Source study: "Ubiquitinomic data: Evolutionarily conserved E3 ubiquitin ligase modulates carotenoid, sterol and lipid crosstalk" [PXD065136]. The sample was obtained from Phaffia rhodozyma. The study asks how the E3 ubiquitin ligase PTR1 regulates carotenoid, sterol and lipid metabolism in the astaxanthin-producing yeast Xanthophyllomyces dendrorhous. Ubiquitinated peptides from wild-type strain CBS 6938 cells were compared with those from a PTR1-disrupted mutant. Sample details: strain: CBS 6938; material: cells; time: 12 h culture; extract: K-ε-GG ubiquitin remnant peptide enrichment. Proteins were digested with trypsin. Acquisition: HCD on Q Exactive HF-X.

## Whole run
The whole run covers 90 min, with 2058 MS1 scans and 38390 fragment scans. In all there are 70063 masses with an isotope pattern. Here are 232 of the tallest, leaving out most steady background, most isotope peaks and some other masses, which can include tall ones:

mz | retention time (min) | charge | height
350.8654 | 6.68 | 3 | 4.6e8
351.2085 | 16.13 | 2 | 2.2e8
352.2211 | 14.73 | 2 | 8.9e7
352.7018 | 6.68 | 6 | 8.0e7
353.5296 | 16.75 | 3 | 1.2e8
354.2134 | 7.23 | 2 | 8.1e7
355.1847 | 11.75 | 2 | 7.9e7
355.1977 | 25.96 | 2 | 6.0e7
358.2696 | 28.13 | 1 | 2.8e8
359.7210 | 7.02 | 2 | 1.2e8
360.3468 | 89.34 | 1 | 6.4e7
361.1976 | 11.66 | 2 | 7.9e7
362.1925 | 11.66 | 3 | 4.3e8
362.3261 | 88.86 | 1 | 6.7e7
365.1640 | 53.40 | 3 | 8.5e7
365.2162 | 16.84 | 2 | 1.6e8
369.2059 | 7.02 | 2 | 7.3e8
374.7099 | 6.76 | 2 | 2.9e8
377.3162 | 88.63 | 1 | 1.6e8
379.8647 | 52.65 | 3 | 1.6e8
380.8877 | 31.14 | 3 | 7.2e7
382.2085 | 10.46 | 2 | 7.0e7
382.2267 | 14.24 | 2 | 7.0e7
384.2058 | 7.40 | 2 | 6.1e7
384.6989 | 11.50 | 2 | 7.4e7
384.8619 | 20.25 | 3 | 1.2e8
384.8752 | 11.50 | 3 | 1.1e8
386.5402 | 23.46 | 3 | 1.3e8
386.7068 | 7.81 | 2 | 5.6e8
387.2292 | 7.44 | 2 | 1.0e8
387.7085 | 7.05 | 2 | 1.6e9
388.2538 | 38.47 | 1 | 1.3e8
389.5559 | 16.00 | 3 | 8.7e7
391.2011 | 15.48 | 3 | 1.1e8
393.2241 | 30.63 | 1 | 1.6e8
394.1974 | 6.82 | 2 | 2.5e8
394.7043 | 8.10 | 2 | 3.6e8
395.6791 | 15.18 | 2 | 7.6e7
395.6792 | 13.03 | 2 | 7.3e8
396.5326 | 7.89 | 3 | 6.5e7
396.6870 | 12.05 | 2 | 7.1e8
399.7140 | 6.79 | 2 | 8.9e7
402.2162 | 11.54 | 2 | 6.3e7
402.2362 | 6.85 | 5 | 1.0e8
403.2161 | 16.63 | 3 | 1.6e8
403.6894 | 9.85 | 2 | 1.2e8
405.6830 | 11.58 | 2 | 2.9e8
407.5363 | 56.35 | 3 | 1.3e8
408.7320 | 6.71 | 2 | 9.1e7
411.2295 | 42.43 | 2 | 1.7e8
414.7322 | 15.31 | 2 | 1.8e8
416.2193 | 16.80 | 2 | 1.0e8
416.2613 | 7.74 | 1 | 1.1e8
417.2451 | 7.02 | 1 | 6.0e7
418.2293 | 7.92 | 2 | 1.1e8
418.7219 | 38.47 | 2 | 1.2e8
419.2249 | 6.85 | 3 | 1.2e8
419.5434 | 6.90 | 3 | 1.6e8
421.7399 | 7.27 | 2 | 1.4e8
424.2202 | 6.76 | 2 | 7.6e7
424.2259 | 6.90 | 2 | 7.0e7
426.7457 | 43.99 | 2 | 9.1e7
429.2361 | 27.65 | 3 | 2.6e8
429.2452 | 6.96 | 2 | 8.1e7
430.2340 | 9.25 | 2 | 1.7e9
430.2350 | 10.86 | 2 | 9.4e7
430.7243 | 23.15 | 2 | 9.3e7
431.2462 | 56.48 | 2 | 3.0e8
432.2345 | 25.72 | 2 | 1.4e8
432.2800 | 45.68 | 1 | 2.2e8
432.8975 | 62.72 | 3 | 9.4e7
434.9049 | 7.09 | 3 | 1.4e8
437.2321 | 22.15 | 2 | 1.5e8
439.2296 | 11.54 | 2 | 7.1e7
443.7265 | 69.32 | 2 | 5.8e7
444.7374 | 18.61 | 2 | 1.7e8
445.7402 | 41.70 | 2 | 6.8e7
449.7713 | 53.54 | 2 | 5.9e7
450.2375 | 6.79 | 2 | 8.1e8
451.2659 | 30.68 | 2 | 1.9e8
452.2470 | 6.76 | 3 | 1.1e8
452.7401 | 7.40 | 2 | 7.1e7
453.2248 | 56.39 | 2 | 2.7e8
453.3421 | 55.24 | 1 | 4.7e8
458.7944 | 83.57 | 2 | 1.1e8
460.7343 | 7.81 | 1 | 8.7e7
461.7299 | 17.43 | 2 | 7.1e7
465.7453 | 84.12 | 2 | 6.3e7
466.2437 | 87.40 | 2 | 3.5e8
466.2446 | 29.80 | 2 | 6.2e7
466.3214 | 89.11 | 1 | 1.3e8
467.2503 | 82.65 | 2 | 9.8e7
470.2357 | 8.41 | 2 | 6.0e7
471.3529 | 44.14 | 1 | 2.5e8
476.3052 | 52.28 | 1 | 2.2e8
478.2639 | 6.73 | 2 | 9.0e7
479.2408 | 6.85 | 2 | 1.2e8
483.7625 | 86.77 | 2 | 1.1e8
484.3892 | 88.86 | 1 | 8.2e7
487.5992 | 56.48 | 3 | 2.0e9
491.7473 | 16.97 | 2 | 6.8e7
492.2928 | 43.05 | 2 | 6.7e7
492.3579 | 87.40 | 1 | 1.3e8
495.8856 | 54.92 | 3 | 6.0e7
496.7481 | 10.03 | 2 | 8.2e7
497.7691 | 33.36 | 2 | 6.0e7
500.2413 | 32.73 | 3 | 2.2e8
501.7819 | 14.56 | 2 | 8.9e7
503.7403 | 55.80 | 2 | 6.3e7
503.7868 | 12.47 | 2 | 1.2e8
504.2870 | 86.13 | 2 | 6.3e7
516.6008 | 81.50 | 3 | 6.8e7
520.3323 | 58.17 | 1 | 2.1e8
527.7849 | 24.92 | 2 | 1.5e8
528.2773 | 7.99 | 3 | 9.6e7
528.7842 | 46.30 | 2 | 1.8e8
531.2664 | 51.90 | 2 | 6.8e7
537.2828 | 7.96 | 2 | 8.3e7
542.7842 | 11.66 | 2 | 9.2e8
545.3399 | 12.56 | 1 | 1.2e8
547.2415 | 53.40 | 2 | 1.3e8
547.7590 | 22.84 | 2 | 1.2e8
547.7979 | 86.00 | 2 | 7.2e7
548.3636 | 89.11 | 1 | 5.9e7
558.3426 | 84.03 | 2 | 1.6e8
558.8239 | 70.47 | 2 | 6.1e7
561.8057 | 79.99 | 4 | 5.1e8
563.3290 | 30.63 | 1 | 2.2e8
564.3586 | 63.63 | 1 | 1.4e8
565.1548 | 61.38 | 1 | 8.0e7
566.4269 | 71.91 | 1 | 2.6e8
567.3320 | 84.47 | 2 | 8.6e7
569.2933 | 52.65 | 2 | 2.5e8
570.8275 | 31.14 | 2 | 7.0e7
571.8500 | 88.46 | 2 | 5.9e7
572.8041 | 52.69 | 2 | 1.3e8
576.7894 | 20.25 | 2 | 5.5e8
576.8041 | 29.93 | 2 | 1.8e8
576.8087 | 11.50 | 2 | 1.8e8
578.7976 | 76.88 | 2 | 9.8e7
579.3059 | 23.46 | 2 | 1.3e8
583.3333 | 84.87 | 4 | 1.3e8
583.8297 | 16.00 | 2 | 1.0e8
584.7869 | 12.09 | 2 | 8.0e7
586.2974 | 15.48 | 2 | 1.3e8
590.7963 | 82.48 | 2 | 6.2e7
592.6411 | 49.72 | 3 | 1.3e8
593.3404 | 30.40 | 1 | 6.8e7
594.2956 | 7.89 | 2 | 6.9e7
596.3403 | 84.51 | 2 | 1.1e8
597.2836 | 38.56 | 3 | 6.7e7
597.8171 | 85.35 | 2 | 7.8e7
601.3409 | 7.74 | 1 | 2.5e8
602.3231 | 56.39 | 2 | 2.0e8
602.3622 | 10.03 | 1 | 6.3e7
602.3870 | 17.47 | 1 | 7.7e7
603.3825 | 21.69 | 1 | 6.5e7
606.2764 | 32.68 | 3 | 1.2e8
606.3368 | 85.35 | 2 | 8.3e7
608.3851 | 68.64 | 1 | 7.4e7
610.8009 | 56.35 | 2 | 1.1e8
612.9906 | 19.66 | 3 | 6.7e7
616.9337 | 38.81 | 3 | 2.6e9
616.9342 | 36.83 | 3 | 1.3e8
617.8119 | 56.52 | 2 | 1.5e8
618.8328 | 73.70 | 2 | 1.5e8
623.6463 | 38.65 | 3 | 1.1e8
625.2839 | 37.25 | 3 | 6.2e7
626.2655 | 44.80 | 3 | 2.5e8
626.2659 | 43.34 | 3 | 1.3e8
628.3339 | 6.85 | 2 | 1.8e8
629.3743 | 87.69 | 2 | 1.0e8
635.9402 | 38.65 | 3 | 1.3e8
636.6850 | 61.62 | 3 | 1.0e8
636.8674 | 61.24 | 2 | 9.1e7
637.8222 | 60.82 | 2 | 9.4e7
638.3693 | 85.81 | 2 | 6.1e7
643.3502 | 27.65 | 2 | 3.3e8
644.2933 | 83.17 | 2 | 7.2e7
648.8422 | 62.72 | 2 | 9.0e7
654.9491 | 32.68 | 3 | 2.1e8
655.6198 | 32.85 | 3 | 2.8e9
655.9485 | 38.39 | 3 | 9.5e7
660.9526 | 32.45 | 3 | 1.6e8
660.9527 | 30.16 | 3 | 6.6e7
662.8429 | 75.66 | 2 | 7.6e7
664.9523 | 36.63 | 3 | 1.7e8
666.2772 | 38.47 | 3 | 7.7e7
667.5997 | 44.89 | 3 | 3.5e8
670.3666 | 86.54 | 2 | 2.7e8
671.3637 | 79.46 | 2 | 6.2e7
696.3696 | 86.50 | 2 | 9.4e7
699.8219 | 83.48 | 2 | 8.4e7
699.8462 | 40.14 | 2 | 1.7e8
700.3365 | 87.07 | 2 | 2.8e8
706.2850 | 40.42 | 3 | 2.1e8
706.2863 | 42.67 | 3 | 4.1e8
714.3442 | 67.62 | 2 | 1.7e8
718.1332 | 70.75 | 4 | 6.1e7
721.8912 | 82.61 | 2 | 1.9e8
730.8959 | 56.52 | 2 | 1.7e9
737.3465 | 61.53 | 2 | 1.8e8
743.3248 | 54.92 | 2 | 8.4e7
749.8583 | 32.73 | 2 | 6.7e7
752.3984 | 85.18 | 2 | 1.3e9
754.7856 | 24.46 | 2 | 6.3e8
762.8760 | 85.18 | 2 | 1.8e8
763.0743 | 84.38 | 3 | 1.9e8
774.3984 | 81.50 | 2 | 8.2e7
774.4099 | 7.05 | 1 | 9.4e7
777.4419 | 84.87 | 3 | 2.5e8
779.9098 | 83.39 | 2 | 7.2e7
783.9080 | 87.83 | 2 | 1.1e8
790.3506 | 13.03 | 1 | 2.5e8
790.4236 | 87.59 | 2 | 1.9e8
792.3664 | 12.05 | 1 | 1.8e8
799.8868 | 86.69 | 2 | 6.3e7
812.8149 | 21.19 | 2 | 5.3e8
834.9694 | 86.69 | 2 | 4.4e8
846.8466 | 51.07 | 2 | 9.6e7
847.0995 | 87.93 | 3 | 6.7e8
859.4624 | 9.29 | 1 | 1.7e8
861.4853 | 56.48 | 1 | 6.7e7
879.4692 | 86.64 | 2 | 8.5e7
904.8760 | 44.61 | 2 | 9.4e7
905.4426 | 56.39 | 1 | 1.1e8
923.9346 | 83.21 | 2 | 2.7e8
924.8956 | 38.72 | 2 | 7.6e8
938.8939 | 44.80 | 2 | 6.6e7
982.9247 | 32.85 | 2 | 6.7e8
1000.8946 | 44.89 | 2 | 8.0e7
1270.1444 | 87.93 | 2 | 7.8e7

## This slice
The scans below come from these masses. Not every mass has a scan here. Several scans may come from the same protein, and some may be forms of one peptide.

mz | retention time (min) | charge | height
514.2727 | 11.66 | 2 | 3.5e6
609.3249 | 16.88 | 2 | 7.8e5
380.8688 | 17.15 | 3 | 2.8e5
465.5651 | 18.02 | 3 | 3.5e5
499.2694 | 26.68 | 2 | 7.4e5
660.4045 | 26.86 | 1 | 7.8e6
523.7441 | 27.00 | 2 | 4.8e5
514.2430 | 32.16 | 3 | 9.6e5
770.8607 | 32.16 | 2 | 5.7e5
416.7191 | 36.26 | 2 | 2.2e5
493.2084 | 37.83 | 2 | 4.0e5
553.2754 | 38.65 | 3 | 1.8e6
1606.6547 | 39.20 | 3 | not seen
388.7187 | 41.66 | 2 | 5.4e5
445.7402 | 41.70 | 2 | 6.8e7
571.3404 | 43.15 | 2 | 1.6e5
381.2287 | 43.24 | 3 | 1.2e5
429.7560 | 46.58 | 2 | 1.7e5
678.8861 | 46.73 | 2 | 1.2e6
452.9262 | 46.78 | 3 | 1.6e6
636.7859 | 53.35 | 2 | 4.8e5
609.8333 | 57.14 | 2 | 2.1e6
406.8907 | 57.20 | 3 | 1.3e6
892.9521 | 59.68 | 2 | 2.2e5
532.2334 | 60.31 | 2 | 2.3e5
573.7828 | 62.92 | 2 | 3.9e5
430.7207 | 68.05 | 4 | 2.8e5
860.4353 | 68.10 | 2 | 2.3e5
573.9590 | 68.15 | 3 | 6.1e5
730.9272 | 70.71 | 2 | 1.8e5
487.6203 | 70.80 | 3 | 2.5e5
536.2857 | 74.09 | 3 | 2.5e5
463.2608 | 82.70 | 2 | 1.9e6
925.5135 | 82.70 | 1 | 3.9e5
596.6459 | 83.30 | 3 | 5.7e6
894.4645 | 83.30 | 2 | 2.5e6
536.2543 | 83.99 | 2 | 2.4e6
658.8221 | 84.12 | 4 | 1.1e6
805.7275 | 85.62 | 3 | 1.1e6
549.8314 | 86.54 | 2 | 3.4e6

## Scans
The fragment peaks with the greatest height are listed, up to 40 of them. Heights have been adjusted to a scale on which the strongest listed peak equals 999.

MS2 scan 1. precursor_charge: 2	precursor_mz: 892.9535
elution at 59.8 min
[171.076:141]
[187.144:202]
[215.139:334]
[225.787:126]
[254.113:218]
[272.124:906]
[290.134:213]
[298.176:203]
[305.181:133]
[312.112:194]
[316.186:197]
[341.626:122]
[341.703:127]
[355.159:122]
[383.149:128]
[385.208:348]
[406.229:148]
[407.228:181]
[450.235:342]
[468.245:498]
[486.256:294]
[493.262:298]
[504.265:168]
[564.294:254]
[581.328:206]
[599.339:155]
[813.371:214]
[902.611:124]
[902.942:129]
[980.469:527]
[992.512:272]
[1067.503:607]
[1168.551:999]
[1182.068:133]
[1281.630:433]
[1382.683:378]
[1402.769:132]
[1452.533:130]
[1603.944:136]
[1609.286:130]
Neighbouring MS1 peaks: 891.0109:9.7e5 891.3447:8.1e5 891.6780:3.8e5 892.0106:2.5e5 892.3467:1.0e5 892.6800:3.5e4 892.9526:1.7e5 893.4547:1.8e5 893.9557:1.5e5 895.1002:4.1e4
Explained peaks:
305.181 → y3
406.229 → y4
493.262 → y5
564.294 → y6
980.469 → y10
1067.503 → y11
1168.551 → y12
1281.630 → y13
1382.683 → y14
290.134 → b3
504.265 → b5
171.076 → b2-H2O
272.124 → b3-H2O
385.208 → b4-H2O
486.256 → b5-H2O
599.339 → b6-H2O
187.144 → internal TL-CO
215.139 → internal TL
298.176 → internal TTL-H2O
316.186 → internal TTL
Interpretation: STTLTLTSSPTMASTTGK
Certainty: 99%
Other possibilities: none
From: RNA polymerase II assessory factor Cdc73p (A0A0F7SNE1, Phaffia rhodozyma)

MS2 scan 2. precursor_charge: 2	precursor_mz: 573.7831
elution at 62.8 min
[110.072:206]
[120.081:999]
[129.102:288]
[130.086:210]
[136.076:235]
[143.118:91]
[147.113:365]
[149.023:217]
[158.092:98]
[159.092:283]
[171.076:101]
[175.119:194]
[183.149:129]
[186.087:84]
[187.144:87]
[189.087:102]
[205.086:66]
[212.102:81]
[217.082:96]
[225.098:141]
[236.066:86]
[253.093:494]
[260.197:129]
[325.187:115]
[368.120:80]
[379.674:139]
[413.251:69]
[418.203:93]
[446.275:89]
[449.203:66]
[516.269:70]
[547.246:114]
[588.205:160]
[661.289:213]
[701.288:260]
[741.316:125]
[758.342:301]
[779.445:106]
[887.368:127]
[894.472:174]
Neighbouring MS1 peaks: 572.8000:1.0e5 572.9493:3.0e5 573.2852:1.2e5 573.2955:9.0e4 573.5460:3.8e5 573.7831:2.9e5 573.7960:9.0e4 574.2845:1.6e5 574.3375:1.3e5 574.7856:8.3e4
Explained peaks:
147.113 → y1
260.197 → y2
446.275 → y3
779.445 → y6
894.472 → y7
516.269 → y8 2+
253.093 → b2
368.120 → b3
588.205 → b5
701.288 → b6
887.368 → b7
129.102 → y1-H2O
130.086 → y1-NH3
225.098 → a2
449.203 → internal DGYI
110.072 → Imm-H
136.076 → Imm-Y
159.092 → Imm-W
Interpretation: DHDGYIWIK
Certainty: 99%
Other possibilities: none
From: Acetyl-coenzyme A synthetase (A0A0F7SUN2, Phaffia rhodozyma)

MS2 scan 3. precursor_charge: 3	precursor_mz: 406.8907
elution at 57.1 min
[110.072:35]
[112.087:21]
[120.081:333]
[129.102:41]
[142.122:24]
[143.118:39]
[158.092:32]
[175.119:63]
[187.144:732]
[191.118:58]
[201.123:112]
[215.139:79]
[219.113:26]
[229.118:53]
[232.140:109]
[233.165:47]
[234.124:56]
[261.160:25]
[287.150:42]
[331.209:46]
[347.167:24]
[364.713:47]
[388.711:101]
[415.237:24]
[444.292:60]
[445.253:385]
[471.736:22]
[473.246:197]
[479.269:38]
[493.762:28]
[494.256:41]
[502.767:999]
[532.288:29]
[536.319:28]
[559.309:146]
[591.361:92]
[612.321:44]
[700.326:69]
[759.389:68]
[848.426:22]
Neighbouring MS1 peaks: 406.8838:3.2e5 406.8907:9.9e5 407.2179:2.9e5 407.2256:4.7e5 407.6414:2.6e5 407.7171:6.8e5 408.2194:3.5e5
Explained peaks:
175.119 → y1
232.140 → y2
473.246 → y5
388.711 → y7 2+
445.253 → y8 2+
502.767 → y9 2+
559.309 → y10 2+
215.139 → b2
158.092 → y1-NH3
612.321 → y6-NH3
759.389 → y7-NH3
493.762 → y9-H2O 2+
494.256 → y9-NH3 2+
187.144 → a2
201.123 → internal LD-CO
229.118 → internal LD
233.165 → internal LF-CO
261.160 → internal LF
532.288 → internal DLFR
112.087 → Imm-R-NH3
120.081 → Imm-F
Interpretation: TLDLFRPSGGR
Certainty: 99%
Other possibilities: none
From: RNA polymerase II assessory factor Cdc73p (A0A0F7SNE1, Phaffia rhodozyma)

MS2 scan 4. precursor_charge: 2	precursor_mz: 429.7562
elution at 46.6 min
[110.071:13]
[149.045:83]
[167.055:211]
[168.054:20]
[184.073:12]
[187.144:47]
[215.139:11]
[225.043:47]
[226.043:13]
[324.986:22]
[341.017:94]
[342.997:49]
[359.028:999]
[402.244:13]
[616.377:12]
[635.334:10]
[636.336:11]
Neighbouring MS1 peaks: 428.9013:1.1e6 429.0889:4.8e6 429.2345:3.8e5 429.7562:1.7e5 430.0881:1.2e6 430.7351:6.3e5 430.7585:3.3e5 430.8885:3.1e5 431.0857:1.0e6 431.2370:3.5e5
Explained peaks:
402.244 → y3
616.377 → y5
215.139 → a2
Interpretation: ELTLQVR
Certainty: 50%
Other possibilities: none
From: Acetyl-coenzyme A synthetase (A0A0F7SUN2, Phaffia rhodozyma), if the peptide is right

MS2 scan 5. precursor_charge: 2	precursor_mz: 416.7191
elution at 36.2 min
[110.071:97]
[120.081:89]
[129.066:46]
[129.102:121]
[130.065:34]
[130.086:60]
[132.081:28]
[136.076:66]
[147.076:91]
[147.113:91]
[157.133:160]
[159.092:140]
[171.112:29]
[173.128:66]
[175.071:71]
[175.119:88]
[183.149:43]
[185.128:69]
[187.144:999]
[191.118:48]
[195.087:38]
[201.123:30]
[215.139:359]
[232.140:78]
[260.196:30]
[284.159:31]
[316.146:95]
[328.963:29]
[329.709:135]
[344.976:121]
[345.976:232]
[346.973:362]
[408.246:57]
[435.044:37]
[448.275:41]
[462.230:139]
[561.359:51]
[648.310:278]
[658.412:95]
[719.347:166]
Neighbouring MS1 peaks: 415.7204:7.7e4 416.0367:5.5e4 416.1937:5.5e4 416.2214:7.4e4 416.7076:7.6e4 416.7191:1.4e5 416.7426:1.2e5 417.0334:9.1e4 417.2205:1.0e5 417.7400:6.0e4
Explained peaks:
175.119 → y1
232.140 → y2
462.230 → y4
648.310 → y5
719.347 → y6
185.128 → b2
316.146 → y5-NH3 2+
157.133 → a2
159.092 → Imm-W
Interpretation: IAWTEGR
Certainty: 98%
Other possibilities: none
From: Acetyl-coenzyme A synthetase (A0A0F7SUN2, Phaffia rhodozyma)

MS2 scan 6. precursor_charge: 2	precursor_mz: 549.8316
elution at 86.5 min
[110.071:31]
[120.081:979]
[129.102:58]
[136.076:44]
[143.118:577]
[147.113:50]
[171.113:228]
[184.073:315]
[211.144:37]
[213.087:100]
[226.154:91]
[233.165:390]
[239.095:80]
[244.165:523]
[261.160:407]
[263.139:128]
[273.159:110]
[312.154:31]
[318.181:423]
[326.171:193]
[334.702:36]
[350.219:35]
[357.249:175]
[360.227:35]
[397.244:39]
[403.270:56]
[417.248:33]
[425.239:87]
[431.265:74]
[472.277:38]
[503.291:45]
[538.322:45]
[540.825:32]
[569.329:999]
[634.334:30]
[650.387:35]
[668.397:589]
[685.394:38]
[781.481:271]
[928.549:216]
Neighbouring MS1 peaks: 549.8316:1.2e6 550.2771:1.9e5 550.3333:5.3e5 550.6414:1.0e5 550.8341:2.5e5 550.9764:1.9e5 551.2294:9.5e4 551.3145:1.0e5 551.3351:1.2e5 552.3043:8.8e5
Explained peaks:
147.113 → y1
244.165 → y2
357.249 → y3
472.277 → y4
569.329 → y5
668.397 → y6
334.702 → y6 2+
781.481 → y7
928.549 → y8
171.113 → b2
318.181 → b3
431.265 → b4
129.102 → y1-H2O
226.154 → y2-H2O
650.387 → y6-H2O
143.118 → a2
403.270 → a4
540.825 → precursor-H2O 2+
211.144 → internal LP
213.087 → internal PD
233.165 → internal IF-CO
261.160 → internal IF
312.154 → internal VPD
326.171 → internal PDL
360.227 → internal FLV
425.239 → internal LVPD
120.081 → Imm-F
Interpretation: GIFLVPDLPK
Certainty: 99%
Other possibilities: none
From: Acetyl-coenzyme A synthetase (A0A0F7SUN2, Phaffia rhodozyma)

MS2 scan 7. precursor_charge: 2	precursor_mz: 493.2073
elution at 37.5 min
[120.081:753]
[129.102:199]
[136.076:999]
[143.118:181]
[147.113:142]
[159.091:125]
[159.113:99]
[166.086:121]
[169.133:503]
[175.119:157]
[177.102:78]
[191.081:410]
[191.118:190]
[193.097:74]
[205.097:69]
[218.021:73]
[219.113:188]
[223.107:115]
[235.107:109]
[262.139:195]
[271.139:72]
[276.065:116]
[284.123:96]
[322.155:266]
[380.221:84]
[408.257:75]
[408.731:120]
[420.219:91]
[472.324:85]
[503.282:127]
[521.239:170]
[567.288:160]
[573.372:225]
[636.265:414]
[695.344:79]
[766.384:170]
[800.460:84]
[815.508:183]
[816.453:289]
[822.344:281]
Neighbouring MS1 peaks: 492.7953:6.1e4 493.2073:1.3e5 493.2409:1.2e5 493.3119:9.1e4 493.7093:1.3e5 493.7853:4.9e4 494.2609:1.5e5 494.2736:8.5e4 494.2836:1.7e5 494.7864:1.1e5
Explained peaks:
147.113 → y1
262.139 → y2
521.239 → y4
636.265 → y5
822.344 → y6
129.102 → y1-H2O
322.155 → a2
136.076 → Imm-Y
159.091 → Imm-W
Interpretation: YWDC[+57.0215]VDK
Certainty: 99%
Other possibilities: none
From: Acetyl-coenzyme A synthetase (A0A0F7SUN2, Phaffia rhodozyma)
Probably mixed in: FAAQFASSR [z=2] - y1 175.119, b2 219.113, y4 420.219, y5 567.288, y6 695.344, y7 766.384

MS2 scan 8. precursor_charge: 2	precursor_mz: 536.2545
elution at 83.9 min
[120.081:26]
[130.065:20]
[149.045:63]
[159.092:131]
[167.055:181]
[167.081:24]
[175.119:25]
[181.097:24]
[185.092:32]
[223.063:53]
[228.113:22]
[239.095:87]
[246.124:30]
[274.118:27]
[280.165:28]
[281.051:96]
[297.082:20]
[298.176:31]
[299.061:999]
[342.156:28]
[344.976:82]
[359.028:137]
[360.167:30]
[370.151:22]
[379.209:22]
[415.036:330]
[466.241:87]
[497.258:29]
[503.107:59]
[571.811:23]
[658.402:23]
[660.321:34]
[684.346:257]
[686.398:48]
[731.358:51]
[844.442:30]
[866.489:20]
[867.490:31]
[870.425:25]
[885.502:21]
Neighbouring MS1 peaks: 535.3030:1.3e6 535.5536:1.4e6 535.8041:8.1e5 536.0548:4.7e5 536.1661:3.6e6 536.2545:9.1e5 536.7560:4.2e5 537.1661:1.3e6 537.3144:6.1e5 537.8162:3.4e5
Explained peaks:
175.119 → y1
379.209 → y3
466.241 → y4
684.346 → y6
870.425 → y7
370.151 → b4-H2O
120.081 → Imm-F
159.092 → Imm-W
Interpretation: GGSWFASFGR
Certainty: 99%
Other possibilities: none
From: NADH dehydrogenase [ubiquinone] flavoprotein 1, mitochondrial (A0A0F7SQR0, Phaffia rhodozyma)
Probably mixed in: TFRPLAPTIPSLLAYHNAR [z=4] - y4 497.258, y5 660.321, b6 686.398, y6 731.358, y7 844.442

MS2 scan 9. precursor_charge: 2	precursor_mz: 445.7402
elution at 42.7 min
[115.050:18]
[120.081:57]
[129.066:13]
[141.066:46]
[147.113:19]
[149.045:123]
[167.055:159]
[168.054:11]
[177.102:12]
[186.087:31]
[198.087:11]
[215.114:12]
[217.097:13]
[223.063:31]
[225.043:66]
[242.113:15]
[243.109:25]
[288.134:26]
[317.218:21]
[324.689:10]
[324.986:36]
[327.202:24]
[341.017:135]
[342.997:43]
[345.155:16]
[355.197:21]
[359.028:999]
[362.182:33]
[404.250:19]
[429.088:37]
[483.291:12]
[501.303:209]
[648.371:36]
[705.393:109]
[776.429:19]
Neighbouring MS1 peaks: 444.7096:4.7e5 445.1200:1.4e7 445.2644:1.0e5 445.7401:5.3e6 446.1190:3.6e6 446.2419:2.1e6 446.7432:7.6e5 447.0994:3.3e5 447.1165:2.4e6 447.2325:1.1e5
Explained peaks:
147.113 → y1
317.218 → y3
404.250 → y4
501.303 → y5
648.371 → y6
324.689 → y6 2+
705.393 → y7
776.429 → y8
115.050 → b2
186.087 → b3
243.109 → b4
483.291 → y5-H2O
215.114 → a4
242.113 → internal PSG
355.197 → internal PSGL
120.081 → Imm-F
Interpretation: GGAGFPSGLK
Certainty: 99%
Other possibilities: none
From: NADH dehydrogenase [ubiquinone] flavoprotein 1, mitochondrial (A0A0F7SQR0, Phaffia rhodozyma)

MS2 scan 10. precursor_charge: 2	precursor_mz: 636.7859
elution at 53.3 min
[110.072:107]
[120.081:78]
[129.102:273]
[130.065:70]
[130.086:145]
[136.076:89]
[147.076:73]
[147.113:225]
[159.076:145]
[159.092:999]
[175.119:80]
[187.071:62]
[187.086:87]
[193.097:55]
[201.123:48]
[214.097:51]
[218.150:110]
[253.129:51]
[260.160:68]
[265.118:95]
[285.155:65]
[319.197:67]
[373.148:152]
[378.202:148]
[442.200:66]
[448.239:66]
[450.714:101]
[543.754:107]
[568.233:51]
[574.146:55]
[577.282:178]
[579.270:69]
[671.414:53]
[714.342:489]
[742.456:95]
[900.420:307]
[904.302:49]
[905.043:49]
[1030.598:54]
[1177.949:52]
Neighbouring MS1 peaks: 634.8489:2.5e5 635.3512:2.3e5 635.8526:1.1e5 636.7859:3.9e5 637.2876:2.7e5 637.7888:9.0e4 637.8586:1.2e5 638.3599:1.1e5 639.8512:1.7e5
Explained peaks:
147.113 → y1
218.150 → y2
319.197 → y3
448.239 → y4
577.282 → y5
714.342 → y6
900.420 → y7
450.714 → y7 2+
543.754 → y8 2+
579.270 → y9 2+
187.071 → b2
373.148 → b3
129.102 → y1-H2O
130.086 → y1-NH3
201.123 → y2-NH3
442.200 → y7-NH3 2+
159.076 → a2
110.072 → Imm-H
159.092 → Imm-W
Interpretation: DAWWHEETAK
Certainty: 99%
Other possibilities: none
From: Acetyl-coenzyme A synthetase (A0A0F7SUN2, Phaffia rhodozyma)

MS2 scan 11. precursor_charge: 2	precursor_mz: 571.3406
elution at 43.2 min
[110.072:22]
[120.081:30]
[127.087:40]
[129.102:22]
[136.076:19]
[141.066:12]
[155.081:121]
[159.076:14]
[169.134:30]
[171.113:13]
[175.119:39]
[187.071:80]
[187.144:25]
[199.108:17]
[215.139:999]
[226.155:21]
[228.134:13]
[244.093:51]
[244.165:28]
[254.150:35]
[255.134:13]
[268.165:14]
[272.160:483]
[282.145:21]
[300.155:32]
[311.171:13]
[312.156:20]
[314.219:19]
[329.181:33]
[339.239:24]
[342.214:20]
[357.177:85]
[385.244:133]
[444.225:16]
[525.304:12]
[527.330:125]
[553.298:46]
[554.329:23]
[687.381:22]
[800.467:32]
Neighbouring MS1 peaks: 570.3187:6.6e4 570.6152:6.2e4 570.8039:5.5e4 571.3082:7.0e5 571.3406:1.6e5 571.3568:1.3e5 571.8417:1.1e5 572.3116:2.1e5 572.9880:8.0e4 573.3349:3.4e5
Explained peaks:
244.165 → y2
687.381 → y7
800.467 → y8
342.214 → b2
129.102 → y1-H2O
226.155 → y2-H2O
314.219 → a2
120.081 → Imm-F
Interpretation: K[+114.0429]VIGPFAAPK
Certainty: 90%
Other possibilities: none
From: Acetyl-coenzyme A synthetase (A0A0F7SUN2, Phaffia rhodozyma)

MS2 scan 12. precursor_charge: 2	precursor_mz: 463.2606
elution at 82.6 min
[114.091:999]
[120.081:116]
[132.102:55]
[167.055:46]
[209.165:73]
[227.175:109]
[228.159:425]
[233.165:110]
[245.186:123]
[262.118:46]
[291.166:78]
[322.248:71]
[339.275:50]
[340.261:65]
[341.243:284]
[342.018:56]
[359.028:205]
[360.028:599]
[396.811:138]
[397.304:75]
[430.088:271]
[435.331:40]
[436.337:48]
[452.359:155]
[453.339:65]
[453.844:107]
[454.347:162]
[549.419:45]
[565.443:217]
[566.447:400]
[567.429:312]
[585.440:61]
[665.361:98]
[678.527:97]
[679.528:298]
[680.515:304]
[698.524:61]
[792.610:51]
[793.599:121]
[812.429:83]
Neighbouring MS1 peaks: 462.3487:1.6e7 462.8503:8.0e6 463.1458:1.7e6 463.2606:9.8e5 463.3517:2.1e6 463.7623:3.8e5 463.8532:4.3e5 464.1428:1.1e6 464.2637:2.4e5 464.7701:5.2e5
Explained peaks:
291.166 → y3
665.361 → y6
812.429 → y7
233.165 → a2
120.081 → Imm-F
Interpretation: IFNFLSGK
Certainty: 90%
Other possibilities: none
From: peptidylprolyl isomerase (A0A0F7SW00, Phaffia rhodozyma)

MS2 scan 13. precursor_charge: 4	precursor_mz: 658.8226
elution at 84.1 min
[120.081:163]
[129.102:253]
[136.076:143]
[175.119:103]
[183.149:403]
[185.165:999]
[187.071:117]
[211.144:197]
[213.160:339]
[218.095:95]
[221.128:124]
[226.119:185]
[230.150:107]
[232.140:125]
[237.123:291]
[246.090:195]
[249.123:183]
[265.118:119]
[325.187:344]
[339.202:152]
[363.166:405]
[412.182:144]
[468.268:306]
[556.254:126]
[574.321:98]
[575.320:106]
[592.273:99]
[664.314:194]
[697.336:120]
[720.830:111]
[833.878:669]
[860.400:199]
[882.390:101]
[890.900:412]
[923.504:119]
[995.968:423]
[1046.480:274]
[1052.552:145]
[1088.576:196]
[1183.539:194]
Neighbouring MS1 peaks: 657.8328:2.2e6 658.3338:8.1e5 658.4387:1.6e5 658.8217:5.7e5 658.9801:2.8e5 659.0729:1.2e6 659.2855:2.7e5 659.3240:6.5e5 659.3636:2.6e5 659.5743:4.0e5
Explained peaks:
175.119 → y1
232.140 → y2
468.268 → y4
697.336 → y6
860.400 → y7
1046.480 → y8
1183.539 → y9
592.273 → y9 2+
720.830 → y11 2+
833.878 → y13 2+
556.254 → y13 3+
890.900 → y14 2+
995.968 → y16 2+
664.314 → y16 3+
213.160 → b2
882.390 → y14-NH3 2+
339.202 → b4-H2O
185.165 → a2
183.149 → internal PI-CO
187.071 → internal GE
211.144 → internal PI
325.187 → internal PIN
412.182 → internal NPEA
136.076 → Imm-Y
Interpretation: VIGSVGEPINPEAWHWYNDHVGR
Certainty: 99%
Other possibilities: none
From: Acetyl-coenzyme A synthetase (A0A0F7SUN2, Phaffia rhodozyma)

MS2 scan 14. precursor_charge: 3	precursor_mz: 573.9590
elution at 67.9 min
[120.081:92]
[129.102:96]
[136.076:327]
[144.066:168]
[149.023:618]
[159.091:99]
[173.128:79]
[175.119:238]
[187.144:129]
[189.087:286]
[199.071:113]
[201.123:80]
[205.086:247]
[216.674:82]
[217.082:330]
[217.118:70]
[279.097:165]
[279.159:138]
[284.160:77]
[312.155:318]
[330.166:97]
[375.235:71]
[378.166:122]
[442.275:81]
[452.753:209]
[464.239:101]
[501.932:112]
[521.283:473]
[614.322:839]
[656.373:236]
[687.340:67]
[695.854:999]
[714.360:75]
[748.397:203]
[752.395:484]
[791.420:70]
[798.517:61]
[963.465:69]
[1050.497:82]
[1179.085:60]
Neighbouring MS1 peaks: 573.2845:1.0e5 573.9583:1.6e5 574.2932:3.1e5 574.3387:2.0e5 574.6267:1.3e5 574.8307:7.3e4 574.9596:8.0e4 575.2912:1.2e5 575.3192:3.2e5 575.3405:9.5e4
Explained peaks:
175.119 → y1
375.235 → y3
748.397 → y6
452.753 → y7 2+
521.283 → y8 2+
614.322 → y9 2+
695.854 → y10 2+
464.239 → y10 3+
752.395 → y11 2+
501.932 → y11 3+
217.082 → b2
330.166 → b3
687.340 → y10-NH3 2+
199.071 → b2-H2O
312.155 → b3-H2O
189.087 → a2
173.128 → internal TV-CO
201.123 → internal TV
378.166 → internal FET
120.081 → Imm-F
136.076 → Imm-Y
159.091 → Imm-W
Interpretation: DTLYWHRPFETVR
Certainty: 99%
Other possibilities: none
From: Acetyl-coenzyme A synthetase (A0A0F7SUN2, Phaffia rhodozyma)

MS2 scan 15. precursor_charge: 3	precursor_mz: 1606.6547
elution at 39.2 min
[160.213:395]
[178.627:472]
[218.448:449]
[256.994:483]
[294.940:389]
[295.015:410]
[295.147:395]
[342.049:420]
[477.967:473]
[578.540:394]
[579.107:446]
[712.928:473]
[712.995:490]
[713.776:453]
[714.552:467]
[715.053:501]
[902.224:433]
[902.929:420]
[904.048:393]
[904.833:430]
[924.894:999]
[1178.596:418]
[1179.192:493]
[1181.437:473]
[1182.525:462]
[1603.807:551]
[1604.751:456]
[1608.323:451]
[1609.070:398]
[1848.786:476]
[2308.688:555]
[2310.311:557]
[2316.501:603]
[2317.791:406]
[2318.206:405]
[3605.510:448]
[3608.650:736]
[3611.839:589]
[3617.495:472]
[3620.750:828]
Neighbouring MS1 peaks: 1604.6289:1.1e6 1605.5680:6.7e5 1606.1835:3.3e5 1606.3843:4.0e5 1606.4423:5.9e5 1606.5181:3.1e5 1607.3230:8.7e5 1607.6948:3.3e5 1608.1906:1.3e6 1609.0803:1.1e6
Explained peaks: -
Interpretation: none found

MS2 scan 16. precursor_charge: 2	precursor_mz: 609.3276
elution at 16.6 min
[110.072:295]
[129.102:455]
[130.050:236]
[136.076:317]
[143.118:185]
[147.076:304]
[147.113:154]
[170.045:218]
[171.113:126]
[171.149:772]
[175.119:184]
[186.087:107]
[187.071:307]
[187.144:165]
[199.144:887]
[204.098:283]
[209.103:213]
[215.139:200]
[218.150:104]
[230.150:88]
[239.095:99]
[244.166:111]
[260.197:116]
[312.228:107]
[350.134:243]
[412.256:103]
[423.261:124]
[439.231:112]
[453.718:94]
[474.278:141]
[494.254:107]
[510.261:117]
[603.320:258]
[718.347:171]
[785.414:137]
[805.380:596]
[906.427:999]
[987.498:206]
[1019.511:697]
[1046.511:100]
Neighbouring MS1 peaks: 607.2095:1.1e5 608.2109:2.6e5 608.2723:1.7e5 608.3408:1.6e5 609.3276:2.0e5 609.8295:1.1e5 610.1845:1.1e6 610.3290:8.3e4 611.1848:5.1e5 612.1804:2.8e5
Explained peaks:
175.119 → y1
474.278 → y3
603.320 → y4
718.347 → y5
805.380 → y6
906.427 → y7
453.718 → y7 2+
1019.511 → y8
510.261 → y8 2+
199.144 → b2
312.228 → b3
171.149 → a2
187.071 → internal EG
187.144 → internal IT-CO
215.139 → internal IT
Interpretation: VVITSDEGK[+114.0429]R
Certainty: 99%
Other possibilities: none
From: Acetyl-coenzyme A synthetase (A0A0F7SUN2, Phaffia rhodozyma)

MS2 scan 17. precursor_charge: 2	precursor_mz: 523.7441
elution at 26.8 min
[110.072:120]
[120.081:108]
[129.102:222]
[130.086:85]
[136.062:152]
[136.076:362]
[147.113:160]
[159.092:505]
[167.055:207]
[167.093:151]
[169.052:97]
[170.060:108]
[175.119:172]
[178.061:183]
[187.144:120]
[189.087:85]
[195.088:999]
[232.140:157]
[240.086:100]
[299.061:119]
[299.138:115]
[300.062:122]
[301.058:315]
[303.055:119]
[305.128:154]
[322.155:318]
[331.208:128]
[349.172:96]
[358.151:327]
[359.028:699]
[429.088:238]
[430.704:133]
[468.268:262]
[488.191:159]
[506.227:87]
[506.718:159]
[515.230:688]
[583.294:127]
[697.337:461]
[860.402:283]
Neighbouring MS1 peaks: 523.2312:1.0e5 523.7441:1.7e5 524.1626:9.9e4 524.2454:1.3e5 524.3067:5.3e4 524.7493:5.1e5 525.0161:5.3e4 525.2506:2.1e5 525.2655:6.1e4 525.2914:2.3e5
Compared with scan 13, this peptide measures about 1585.79 Da lighter. The peaks in common include scan 13's y1, y2, y4, y6 and y7.
Explained peaks:
175.119 → y1
232.140 → y2
331.208 → y3
468.268 → y4
583.294 → y5
697.337 → y6
349.172 → y6 2+
860.402 → y7
430.704 → y7 2+
322.155 → a2
515.230 → precursor-NH3 2+
110.072 → Imm-H
136.076 → Imm-Y
159.092 → Imm-W
Interpretation: WYNDHVGR
Certainty: 99%
Other possibilities: none
From: Acetyl-coenzyme A synthetase (A0A0F7SUN2, Phaffia rhodozyma)

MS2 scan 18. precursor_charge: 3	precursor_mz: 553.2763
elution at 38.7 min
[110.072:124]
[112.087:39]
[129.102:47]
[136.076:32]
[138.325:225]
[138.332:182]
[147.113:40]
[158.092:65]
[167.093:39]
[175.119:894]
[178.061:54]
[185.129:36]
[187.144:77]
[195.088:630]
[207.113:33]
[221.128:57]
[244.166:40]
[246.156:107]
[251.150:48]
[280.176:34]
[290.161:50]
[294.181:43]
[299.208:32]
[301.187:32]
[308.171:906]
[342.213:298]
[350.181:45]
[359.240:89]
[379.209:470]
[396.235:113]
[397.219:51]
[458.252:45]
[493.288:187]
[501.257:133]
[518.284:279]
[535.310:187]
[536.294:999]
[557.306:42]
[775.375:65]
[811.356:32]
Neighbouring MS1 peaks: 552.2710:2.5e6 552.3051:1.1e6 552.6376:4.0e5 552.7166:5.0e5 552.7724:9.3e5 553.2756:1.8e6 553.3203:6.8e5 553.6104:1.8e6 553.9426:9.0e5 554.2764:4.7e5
Explained peaks:
147.113 → y1
244.166 → y2
301.187 → y3
557.306 → y6
775.375 → y8
129.102 → y1-H2O
110.072 → Imm-H
112.087 → Imm-R-NH3
136.076 → Imm-Y
Interpretation: HDRPYTLSMANAGPK
Certainty: 90%
Other possibilities: none
From: peptidylprolyl isomerase (A0A0F7SW00, Phaffia rhodozyma)

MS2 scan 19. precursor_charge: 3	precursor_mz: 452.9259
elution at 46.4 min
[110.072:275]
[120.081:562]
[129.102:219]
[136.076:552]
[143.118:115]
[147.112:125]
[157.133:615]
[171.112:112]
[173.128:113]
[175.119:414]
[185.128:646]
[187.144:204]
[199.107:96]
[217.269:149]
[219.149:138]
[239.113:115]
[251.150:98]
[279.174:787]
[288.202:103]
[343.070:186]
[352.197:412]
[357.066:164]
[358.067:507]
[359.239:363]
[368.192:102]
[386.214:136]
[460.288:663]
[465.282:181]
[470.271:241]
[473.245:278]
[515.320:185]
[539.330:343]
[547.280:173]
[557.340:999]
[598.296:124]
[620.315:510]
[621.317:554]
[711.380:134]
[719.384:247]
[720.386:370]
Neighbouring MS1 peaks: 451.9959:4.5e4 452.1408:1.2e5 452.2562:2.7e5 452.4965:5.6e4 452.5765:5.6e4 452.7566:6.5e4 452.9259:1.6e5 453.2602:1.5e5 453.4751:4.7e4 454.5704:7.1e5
Explained peaks:
175.119 → y1
288.202 → y2
359.239 → y3
460.288 → y4
557.340 → y5
279.174 → y5 2+
352.197 → b3
465.282 → b4
539.330 → y5-H2O
711.380 → b6-H2O
187.144 → a2
157.133 → internal AI-CO
171.112 → internal PT-CO
185.128 → internal AI
199.107 → internal PT
239.113 → internal TH
251.150 → internal HI
110.072 → Imm-H
136.076 → Imm-Y
Interpretation: ITHIYTAPTAIR
Certainty: 99%
Other possibilities: none
From: Acetyl-coenzyme A synthetase (A0A0F7SUN2, Phaffia rhodozyma)

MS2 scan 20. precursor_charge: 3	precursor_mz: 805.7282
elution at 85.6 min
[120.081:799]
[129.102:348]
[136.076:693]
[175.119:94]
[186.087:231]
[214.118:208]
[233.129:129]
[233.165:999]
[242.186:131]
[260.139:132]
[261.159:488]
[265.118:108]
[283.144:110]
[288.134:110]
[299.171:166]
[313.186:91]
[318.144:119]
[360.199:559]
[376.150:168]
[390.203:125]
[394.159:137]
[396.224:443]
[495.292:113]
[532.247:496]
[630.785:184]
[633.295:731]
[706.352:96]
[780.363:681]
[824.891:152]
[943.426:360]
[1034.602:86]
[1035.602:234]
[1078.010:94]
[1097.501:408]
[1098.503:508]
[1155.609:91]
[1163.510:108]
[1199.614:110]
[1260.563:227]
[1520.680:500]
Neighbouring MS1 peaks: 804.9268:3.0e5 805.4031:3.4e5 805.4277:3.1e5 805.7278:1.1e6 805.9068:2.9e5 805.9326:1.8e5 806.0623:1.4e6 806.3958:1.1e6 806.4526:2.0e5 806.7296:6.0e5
Explained peaks:
175.119 → y1
360.199 → y4
532.247 → y6
633.295 → y7
780.363 → y8
943.426 → y9
1163.510 → y11
1260.563 → y12
630.785 → y12 2+
1520.680 → y14
824.891 → y15 2+
1078.010 → y19 2+
261.159 → b2
390.203 → b3
1155.609 → b9
233.165 → a2
186.087 → internal GAG
242.186 → internal LK
265.118 → internal TY
318.144 → internal YPG
376.150 → internal ETY-H2O
394.159 → internal ETY
120.081 → Imm-F
136.076 → Imm-Y
Interpretation: FLETYLKPYPGYYFTGDGAGR
Certainty: 99%
Other possibilities: none
From: Acetyl-coenzyme A synthetase (A0A0F7SUN2, Phaffia rhodozyma)

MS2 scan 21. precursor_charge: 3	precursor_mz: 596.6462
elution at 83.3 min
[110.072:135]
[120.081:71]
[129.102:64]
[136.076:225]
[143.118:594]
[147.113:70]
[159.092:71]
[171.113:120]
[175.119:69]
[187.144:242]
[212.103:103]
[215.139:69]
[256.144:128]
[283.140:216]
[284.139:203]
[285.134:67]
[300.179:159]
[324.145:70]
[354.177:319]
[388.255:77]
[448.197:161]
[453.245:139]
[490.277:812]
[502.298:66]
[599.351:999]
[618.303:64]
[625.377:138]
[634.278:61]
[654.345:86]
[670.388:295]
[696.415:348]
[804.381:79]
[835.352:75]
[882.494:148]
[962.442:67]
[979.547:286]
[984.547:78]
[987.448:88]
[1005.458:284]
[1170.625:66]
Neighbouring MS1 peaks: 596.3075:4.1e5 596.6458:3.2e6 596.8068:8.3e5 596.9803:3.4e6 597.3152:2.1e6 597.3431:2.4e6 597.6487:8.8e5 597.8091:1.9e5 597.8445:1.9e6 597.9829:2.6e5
Explained peaks:
147.113 → y1
388.255 → y4
502.298 → y5
599.351 → y6
300.179 → y6 2+
670.388 → y7
984.547 → y10
1170.625 → y11
654.345 → y12 2+
171.113 → b2
618.303 → b5
804.381 → b6
1005.458 → b8
129.102 → y1-H2O
987.448 → b8-H2O
143.118 → a2
212.103 → internal PN
283.140 → internal APN
285.134 → internal FH
324.145 → internal HW
354.177 → internal APNA
448.197 → internal YFH
453.245 → internal PNAAV
634.278 → internal YFHW
110.072 → Imm-H
120.081 → Imm-F
136.076 → Imm-Y
159.092 → Imm-W
Interpretation: GIYFHWSNIAPNAAVK
Certainty: 99%
Other possibilities: none
From: RNA polymerase II assessory factor Cdc73p (A0A0F7SNE1, Phaffia rhodozyma)
Probably mixed in: TLPWASIIHR [z=2] - y1 175.119, b2 215.139, y5 625.377, y6 696.415, y7 882.494, y8 979.547

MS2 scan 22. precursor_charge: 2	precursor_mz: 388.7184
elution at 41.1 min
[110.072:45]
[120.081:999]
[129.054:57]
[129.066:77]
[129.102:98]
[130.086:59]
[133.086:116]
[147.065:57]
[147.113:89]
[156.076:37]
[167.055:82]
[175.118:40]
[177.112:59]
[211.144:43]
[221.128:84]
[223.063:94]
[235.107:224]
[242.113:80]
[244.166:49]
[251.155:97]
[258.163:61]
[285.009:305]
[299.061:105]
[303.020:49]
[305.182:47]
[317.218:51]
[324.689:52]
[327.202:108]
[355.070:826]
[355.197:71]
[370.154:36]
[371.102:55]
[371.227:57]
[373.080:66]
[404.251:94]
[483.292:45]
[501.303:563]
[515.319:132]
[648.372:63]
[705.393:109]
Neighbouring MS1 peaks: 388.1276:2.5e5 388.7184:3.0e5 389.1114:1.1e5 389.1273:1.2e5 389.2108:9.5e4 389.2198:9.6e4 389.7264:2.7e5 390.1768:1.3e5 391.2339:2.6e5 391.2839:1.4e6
Relative to scan 9, the neutral mass is about 114.04 Da lighter. Recurring here: that scan's y1, y3, y4, y5, y6, y6 2+ and y7. Moved by the same mass: that scan's b4 to 129.066 (b2 here).
Explained peaks:
147.113 → y1
317.218 → y3
404.251 → y4
501.303 → y5
251.155 → y5 2+
648.372 → y6
324.689 → y6 2+
705.393 → y7
129.066 → b2
129.102 → y1-H2O
130.086 → y1-NH3
483.292 → y5-H2O
242.113 → internal PSG
355.197 → internal PSGL
120.081 → Imm-F
Interpretation: AGFPSGLK
Certainty: 99%
Other possibilities: none
From: NADH dehydrogenase [ubiquinone] flavoprotein 1, mitochondrial (A0A0F7SQR0, Phaffia rhodozyma)

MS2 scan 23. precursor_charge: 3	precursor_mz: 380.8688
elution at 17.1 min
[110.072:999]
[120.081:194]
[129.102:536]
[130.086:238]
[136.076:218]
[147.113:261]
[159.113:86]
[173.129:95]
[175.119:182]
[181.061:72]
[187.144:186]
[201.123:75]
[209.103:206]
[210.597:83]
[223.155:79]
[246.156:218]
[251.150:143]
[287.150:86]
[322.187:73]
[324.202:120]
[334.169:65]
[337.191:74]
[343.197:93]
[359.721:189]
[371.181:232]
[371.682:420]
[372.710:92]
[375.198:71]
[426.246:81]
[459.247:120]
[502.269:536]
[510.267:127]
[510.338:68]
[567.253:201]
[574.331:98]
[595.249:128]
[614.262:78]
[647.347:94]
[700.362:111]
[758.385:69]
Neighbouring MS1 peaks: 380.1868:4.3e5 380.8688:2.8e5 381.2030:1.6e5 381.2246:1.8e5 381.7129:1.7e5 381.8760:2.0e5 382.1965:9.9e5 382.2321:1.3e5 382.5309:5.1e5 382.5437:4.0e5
Explained peaks:
175.119 → y1
246.156 → y2
375.198 → y3
700.362 → y6
502.269 → y8 2+
334.169 → b5 2+
110.072 → Imm-H
120.081 → Imm-F
Interpretation: HFRPEVEAR
Certainty: 99%
Other possibilities: none
From: NADH dehydrogenase [ubiquinone] flavoprotein 1, mitochondrial (A0A0F7SQR0, Phaffia rhodozyma)

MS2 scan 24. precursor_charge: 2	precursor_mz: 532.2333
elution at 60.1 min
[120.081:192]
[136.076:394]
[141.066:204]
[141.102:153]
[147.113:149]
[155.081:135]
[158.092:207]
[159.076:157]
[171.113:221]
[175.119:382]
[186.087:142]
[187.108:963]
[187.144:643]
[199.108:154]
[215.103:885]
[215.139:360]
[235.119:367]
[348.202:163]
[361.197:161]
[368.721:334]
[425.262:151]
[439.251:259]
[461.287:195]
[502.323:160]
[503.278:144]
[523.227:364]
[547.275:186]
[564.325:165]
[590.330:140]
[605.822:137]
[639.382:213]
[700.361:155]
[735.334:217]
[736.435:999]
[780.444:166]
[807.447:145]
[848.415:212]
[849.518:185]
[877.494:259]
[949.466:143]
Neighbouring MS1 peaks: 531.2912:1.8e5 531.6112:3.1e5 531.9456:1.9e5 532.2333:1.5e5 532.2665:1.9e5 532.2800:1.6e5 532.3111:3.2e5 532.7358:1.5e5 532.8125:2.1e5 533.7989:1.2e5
Explained peaks:
175.119 → y1
361.197 → y2
547.275 → y3
186.087 → b2
158.092 → a2
523.227 → precursor-H2O 2+
Interpretation: QGSDEWWR
Certainty: 90%
Other possibilities: none
From: Acetyl-coenzyme A synthetase (A0A0F7SUN2, Phaffia rhodozyma)
Probably mixed in: DVLPHLIEK [z=2] - y1 147.113, b2 215.103, y4 502.323, y5 639.382, y6 736.435, y7 849.518

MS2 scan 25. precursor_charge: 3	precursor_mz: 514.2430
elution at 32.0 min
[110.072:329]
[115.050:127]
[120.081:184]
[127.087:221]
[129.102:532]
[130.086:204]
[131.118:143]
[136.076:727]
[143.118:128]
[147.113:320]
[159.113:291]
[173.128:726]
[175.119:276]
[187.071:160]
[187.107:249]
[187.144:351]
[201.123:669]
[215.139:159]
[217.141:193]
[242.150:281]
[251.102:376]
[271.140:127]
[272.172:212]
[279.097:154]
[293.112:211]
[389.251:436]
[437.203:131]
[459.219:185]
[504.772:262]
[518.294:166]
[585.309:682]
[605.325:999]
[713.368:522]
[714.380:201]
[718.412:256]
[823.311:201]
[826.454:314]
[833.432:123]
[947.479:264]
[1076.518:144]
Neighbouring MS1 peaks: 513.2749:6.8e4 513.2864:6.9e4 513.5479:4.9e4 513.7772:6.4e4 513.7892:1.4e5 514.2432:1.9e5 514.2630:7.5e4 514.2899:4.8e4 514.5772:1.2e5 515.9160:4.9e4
Explained peaks:
147.113 → y1
389.251 → y2
518.294 → y3
605.325 → y4
718.412 → y5
833.432 → y6
947.479 → y7
1076.518 → y8
187.107 → b2
823.311 → b7
129.102 → y1-H2O
130.086 → y1-NH3
159.113 → a2
459.219 → internal SEK[+114.0429]
136.076 → Imm-Y
Interpretation: VSDYENDLSEK[+114.0429]K
Certainty: 99%
Other possibilities: none
From: Major facilitator superfamily domain, general substrate transporter (A0A0F7SSR4, Phaffia rhodozyma)

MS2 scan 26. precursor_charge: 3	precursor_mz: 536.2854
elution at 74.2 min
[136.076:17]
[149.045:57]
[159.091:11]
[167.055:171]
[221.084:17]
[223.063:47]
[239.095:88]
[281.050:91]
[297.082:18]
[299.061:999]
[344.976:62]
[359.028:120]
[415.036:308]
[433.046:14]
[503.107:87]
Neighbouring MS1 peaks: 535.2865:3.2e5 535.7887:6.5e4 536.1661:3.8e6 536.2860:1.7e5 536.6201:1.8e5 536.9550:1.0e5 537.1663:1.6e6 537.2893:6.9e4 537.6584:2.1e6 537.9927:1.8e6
Explained peaks:
136.076 → Imm-Y
159.091 → Imm-W
Interpretation: WMNLALYQGAPSKK
Certainty: 60%
Other possibilities: none
From: peptidylprolyl isomerase (A0A0F7SW00, Phaffia rhodozyma), if the peptide is right

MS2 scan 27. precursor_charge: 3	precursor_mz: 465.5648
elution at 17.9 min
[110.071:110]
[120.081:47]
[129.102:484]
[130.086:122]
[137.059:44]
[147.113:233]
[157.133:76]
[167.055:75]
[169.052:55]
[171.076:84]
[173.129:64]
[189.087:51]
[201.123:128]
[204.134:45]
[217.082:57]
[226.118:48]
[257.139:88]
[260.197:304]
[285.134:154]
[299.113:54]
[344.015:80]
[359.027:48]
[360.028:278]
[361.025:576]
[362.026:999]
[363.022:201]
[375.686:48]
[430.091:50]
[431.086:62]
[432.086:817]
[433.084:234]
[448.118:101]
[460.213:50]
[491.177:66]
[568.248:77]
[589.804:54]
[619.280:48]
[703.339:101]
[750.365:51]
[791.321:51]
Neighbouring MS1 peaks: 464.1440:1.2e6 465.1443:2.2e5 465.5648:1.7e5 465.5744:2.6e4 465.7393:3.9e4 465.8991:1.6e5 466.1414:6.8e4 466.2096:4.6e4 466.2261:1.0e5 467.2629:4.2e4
Explained peaks:
147.113 → y1
260.197 → y2
750.365 → y6
375.686 → y6 2+
589.804 → y10 2+
217.082 → b2
568.248 → b10 2+
129.102 → y1-H2O
130.086 → y1-NH3
189.087 → a2
Interpretation: TDKGDKPYDDIK
Certainty: 90%
Other possibilities: none
From: peptidylprolyl isomerase (A0A0F7SW00, Phaffia rhodozyma)

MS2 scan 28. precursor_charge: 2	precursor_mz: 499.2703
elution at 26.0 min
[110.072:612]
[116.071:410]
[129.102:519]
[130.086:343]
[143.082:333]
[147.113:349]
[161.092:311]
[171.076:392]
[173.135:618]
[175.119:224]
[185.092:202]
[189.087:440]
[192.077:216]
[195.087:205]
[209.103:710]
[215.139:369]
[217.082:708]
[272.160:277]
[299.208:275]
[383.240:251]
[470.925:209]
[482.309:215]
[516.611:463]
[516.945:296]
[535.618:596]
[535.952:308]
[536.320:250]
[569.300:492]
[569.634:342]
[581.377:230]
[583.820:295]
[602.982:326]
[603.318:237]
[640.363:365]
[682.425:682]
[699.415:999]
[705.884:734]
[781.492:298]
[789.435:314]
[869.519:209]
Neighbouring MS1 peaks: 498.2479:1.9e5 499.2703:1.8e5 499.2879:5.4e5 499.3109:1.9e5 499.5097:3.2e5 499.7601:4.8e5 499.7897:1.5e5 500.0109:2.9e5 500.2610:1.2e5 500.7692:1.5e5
Explained peaks:
147.113 → y1
789.435 → y7
209.103 → b2
129.102 → y1-H2O
130.086 → y1-NH3
110.072 → Imm-H
Interpretation: AHTEADLLK
Certainty: 90%
Other possibilities: none
From: Acetyl-coenzyme A synthetase (A0A0F7SUN2, Phaffia rhodozyma)
Probably mixed in: TDVTVVHVK [z=2] - b2 217.082, y3 383.240, y4 482.309, y5 581.377, y6 682.425, y7 781.492

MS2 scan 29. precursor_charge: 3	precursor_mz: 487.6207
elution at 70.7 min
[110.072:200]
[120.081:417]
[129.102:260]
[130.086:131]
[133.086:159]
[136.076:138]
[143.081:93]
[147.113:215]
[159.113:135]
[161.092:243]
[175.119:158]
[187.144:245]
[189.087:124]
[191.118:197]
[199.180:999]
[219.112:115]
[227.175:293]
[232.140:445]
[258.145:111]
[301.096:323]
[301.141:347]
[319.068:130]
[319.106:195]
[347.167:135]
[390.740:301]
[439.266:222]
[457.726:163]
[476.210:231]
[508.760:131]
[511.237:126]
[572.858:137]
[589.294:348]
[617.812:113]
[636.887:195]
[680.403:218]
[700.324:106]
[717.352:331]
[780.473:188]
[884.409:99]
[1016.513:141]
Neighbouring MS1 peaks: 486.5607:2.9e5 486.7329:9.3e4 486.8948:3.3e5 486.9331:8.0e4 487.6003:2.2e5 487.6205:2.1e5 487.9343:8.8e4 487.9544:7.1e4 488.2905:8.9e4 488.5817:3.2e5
Explained peaks:
147.113 → y1
572.858 → y9 2+
636.887 → y10 2+
680.403 → y11 2+
189.087 → b2
129.102 → y1-H2O
130.086 → y1-NH3
258.145 → y2-H2O
161.092 → a2
136.076 → Imm-Y
Interpretation: TSQLRPIYILEK
Certainty: 90%
Other possibilities: none
From: O-acyltransferase (A0A0F7SEA9, Phaffia rhodozyma)

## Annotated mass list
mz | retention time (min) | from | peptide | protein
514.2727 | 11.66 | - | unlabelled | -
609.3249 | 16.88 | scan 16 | VVITSDEGK[+114.0429]R | Acetyl-coenzyme A synthetase (A0A0F7SUN2)
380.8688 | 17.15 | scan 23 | HFRPEVEAR | NADH dehydrogenase [ubiquinone] flavoprotein 1, mitochondrial (A0A0F7SQR0)
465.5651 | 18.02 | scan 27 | TDKGDKPYDDIK | peptidylprolyl isomerase (A0A0F7SW00)
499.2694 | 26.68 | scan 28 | AHTEADLLK | Acetyl-coenzyme A synthetase (A0A0F7SUN2)
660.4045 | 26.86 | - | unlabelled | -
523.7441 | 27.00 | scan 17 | WYNDHVGR | Acetyl-coenzyme A synthetase (A0A0F7SUN2)
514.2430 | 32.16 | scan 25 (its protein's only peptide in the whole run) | VSDYENDLSEK[+114.0429]K | Major facilitator superfamily domain, general substrate transporter (A0A0F7SSR4) (rests on one peptide)
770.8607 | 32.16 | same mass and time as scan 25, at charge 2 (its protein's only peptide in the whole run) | VSDYENDLSEK[+114.0429]K | Major facilitator superfamily domain, general substrate transporter (A0A0F7SSR4) (rests on one peptide)
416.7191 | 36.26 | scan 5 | IAWTEGR | Acetyl-coenzyme A synthetase (A0A0F7SUN2)
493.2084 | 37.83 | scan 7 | YWDC[+57.0215]VDK | Acetyl-coenzyme A synthetase (A0A0F7SUN2)
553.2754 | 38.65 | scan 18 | HDRPYTLSMANAGPK | peptidylprolyl isomerase (A0A0F7SW00)
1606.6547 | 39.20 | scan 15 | unlabelled | -
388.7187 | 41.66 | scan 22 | AGFPSGLK | NADH dehydrogenase [ubiquinone] flavoprotein 1, mitochondrial (A0A0F7SQR0)
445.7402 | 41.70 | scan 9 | GGAGFPSGLK | NADH dehydrogenase [ubiquinone] flavoprotein 1, mitochondrial (A0A0F7SQR0)
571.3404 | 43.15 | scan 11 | K[+114.0429]VIGPFAAPK | Acetyl-coenzyme A synthetase (A0A0F7SUN2)
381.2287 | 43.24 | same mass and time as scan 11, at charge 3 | K[+114.0429]VIGPFAAPK | Acetyl-coenzyme A synthetase (A0A0F7SUN2)
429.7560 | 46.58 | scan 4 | ELTLQVR (uncertain) | Acetyl-coenzyme A synthetase (A0A0F7SUN2), if the peptide is right
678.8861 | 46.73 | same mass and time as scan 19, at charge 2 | ITHIYTAPTAIR | Acetyl-coenzyme A synthetase (A0A0F7SUN2)
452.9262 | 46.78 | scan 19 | ITHIYTAPTAIR | Acetyl-coenzyme A synthetase (A0A0F7SUN2)
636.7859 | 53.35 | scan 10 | DAWWHEETAK | Acetyl-coenzyme A synthetase (A0A0F7SUN2)
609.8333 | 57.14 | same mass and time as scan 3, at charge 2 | TLDLFRPSGGR | RNA polymerase II assessory factor Cdc73p (A0A0F7SNE1)
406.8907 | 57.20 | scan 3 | TLDLFRPSGGR | RNA polymerase II assessory factor Cdc73p (A0A0F7SNE1)
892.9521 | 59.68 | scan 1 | STTLTLTSSPTMASTTGK | RNA polymerase II assessory factor Cdc73p (A0A0F7SNE1)
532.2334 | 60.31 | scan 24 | QGSDEWWR | Acetyl-coenzyme A synthetase (A0A0F7SUN2)
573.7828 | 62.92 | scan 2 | DHDGYIWIK | Acetyl-coenzyme A synthetase (A0A0F7SUN2)
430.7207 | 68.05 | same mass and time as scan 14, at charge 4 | DTLYWHRPFETVR | Acetyl-coenzyme A synthetase (A0A0F7SUN2)
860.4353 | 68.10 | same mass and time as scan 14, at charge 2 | DTLYWHRPFETVR | Acetyl-coenzyme A synthetase (A0A0F7SUN2)
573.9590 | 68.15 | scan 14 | DTLYWHRPFETVR | Acetyl-coenzyme A synthetase (A0A0F7SUN2)
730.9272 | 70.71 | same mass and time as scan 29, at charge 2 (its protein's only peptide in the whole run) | TSQLRPIYILEK | O-acyltransferase (A0A0F7SEA9) (rests on one peptide)
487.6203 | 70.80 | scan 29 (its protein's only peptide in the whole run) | TSQLRPIYILEK | O-acyltransferase (A0A0F7SEA9) (rests on one peptide)
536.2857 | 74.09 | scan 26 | WMNLALYQGAPSKK (uncertain) | peptidylprolyl isomerase (A0A0F7SW00), if the peptide is right
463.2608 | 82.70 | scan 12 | IFNFLSGK | peptidylprolyl isomerase (A0A0F7SW00)
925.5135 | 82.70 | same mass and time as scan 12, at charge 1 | IFNFLSGK | peptidylprolyl isomerase (A0A0F7SW00)
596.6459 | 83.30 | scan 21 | GIYFHWSNIAPNAAVK | RNA polymerase II assessory factor Cdc73p (A0A0F7SNE1)
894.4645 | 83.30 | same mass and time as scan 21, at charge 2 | GIYFHWSNIAPNAAVK | RNA polymerase II assessory factor Cdc73p (A0A0F7SNE1)
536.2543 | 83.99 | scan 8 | GGSWFASFGR | NADH dehydrogenase [ubiquinone] flavoprotein 1, mitochondrial (A0A0F7SQR0)
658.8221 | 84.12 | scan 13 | VIGSVGEPINPEAWHWYNDHVGR | Acetyl-coenzyme A synthetase (A0A0F7SUN2)
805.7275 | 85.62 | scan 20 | FLETYLKPYPGYYFTGDGAGR | Acetyl-coenzyme A synthetase (A0A0F7SUN2)
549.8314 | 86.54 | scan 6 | GIFLVPDLPK | Acetyl-coenzyme A synthetase (A0A0F7SUN2)

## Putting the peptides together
- Scans 1, 3 and 21: 3 peptides of RNA polymerase II assessory factor Cdc73p (A0A0F7SNE1, Phaffia rhodozyma). These scans cover residues 183-200, 383-398 and 425-435 of its 435 residues.
- Scans 2, 5, 6, 7, 10, 11, 13, 14, 16, 17, 19, 20, 24 and 28: 14 peptides of Acetyl-coenzyme A synthetase (A0A0F7SUN2, Phaffia rhodozyma). These scans cover residues 48-55, 60-72, 196-205, 239-255, 354-360, 363-374, 394-416, 498-527, 587-595 and 603-622 of its 666 residues. Scan 4 may belong here too.
- Scans 8, 9, 22 and 23: 4 peptides of NADH dehydrogenase [ubiquinone] flavoprotein 1, mitochondrial (A0A0F7SQR0, Phaffia rhodozyma). These scans cover residues 101-110, 273-282 and 456-464 of its 507 residues.
- Scans 12, 18 and 27: 3 peptides of peptidylprolyl isomerase (A0A0F7SW00, Phaffia rhodozyma). These scans cover residues 358-365, 626-640 and 681-692 of its 700 residues. Scan 26 may belong here too.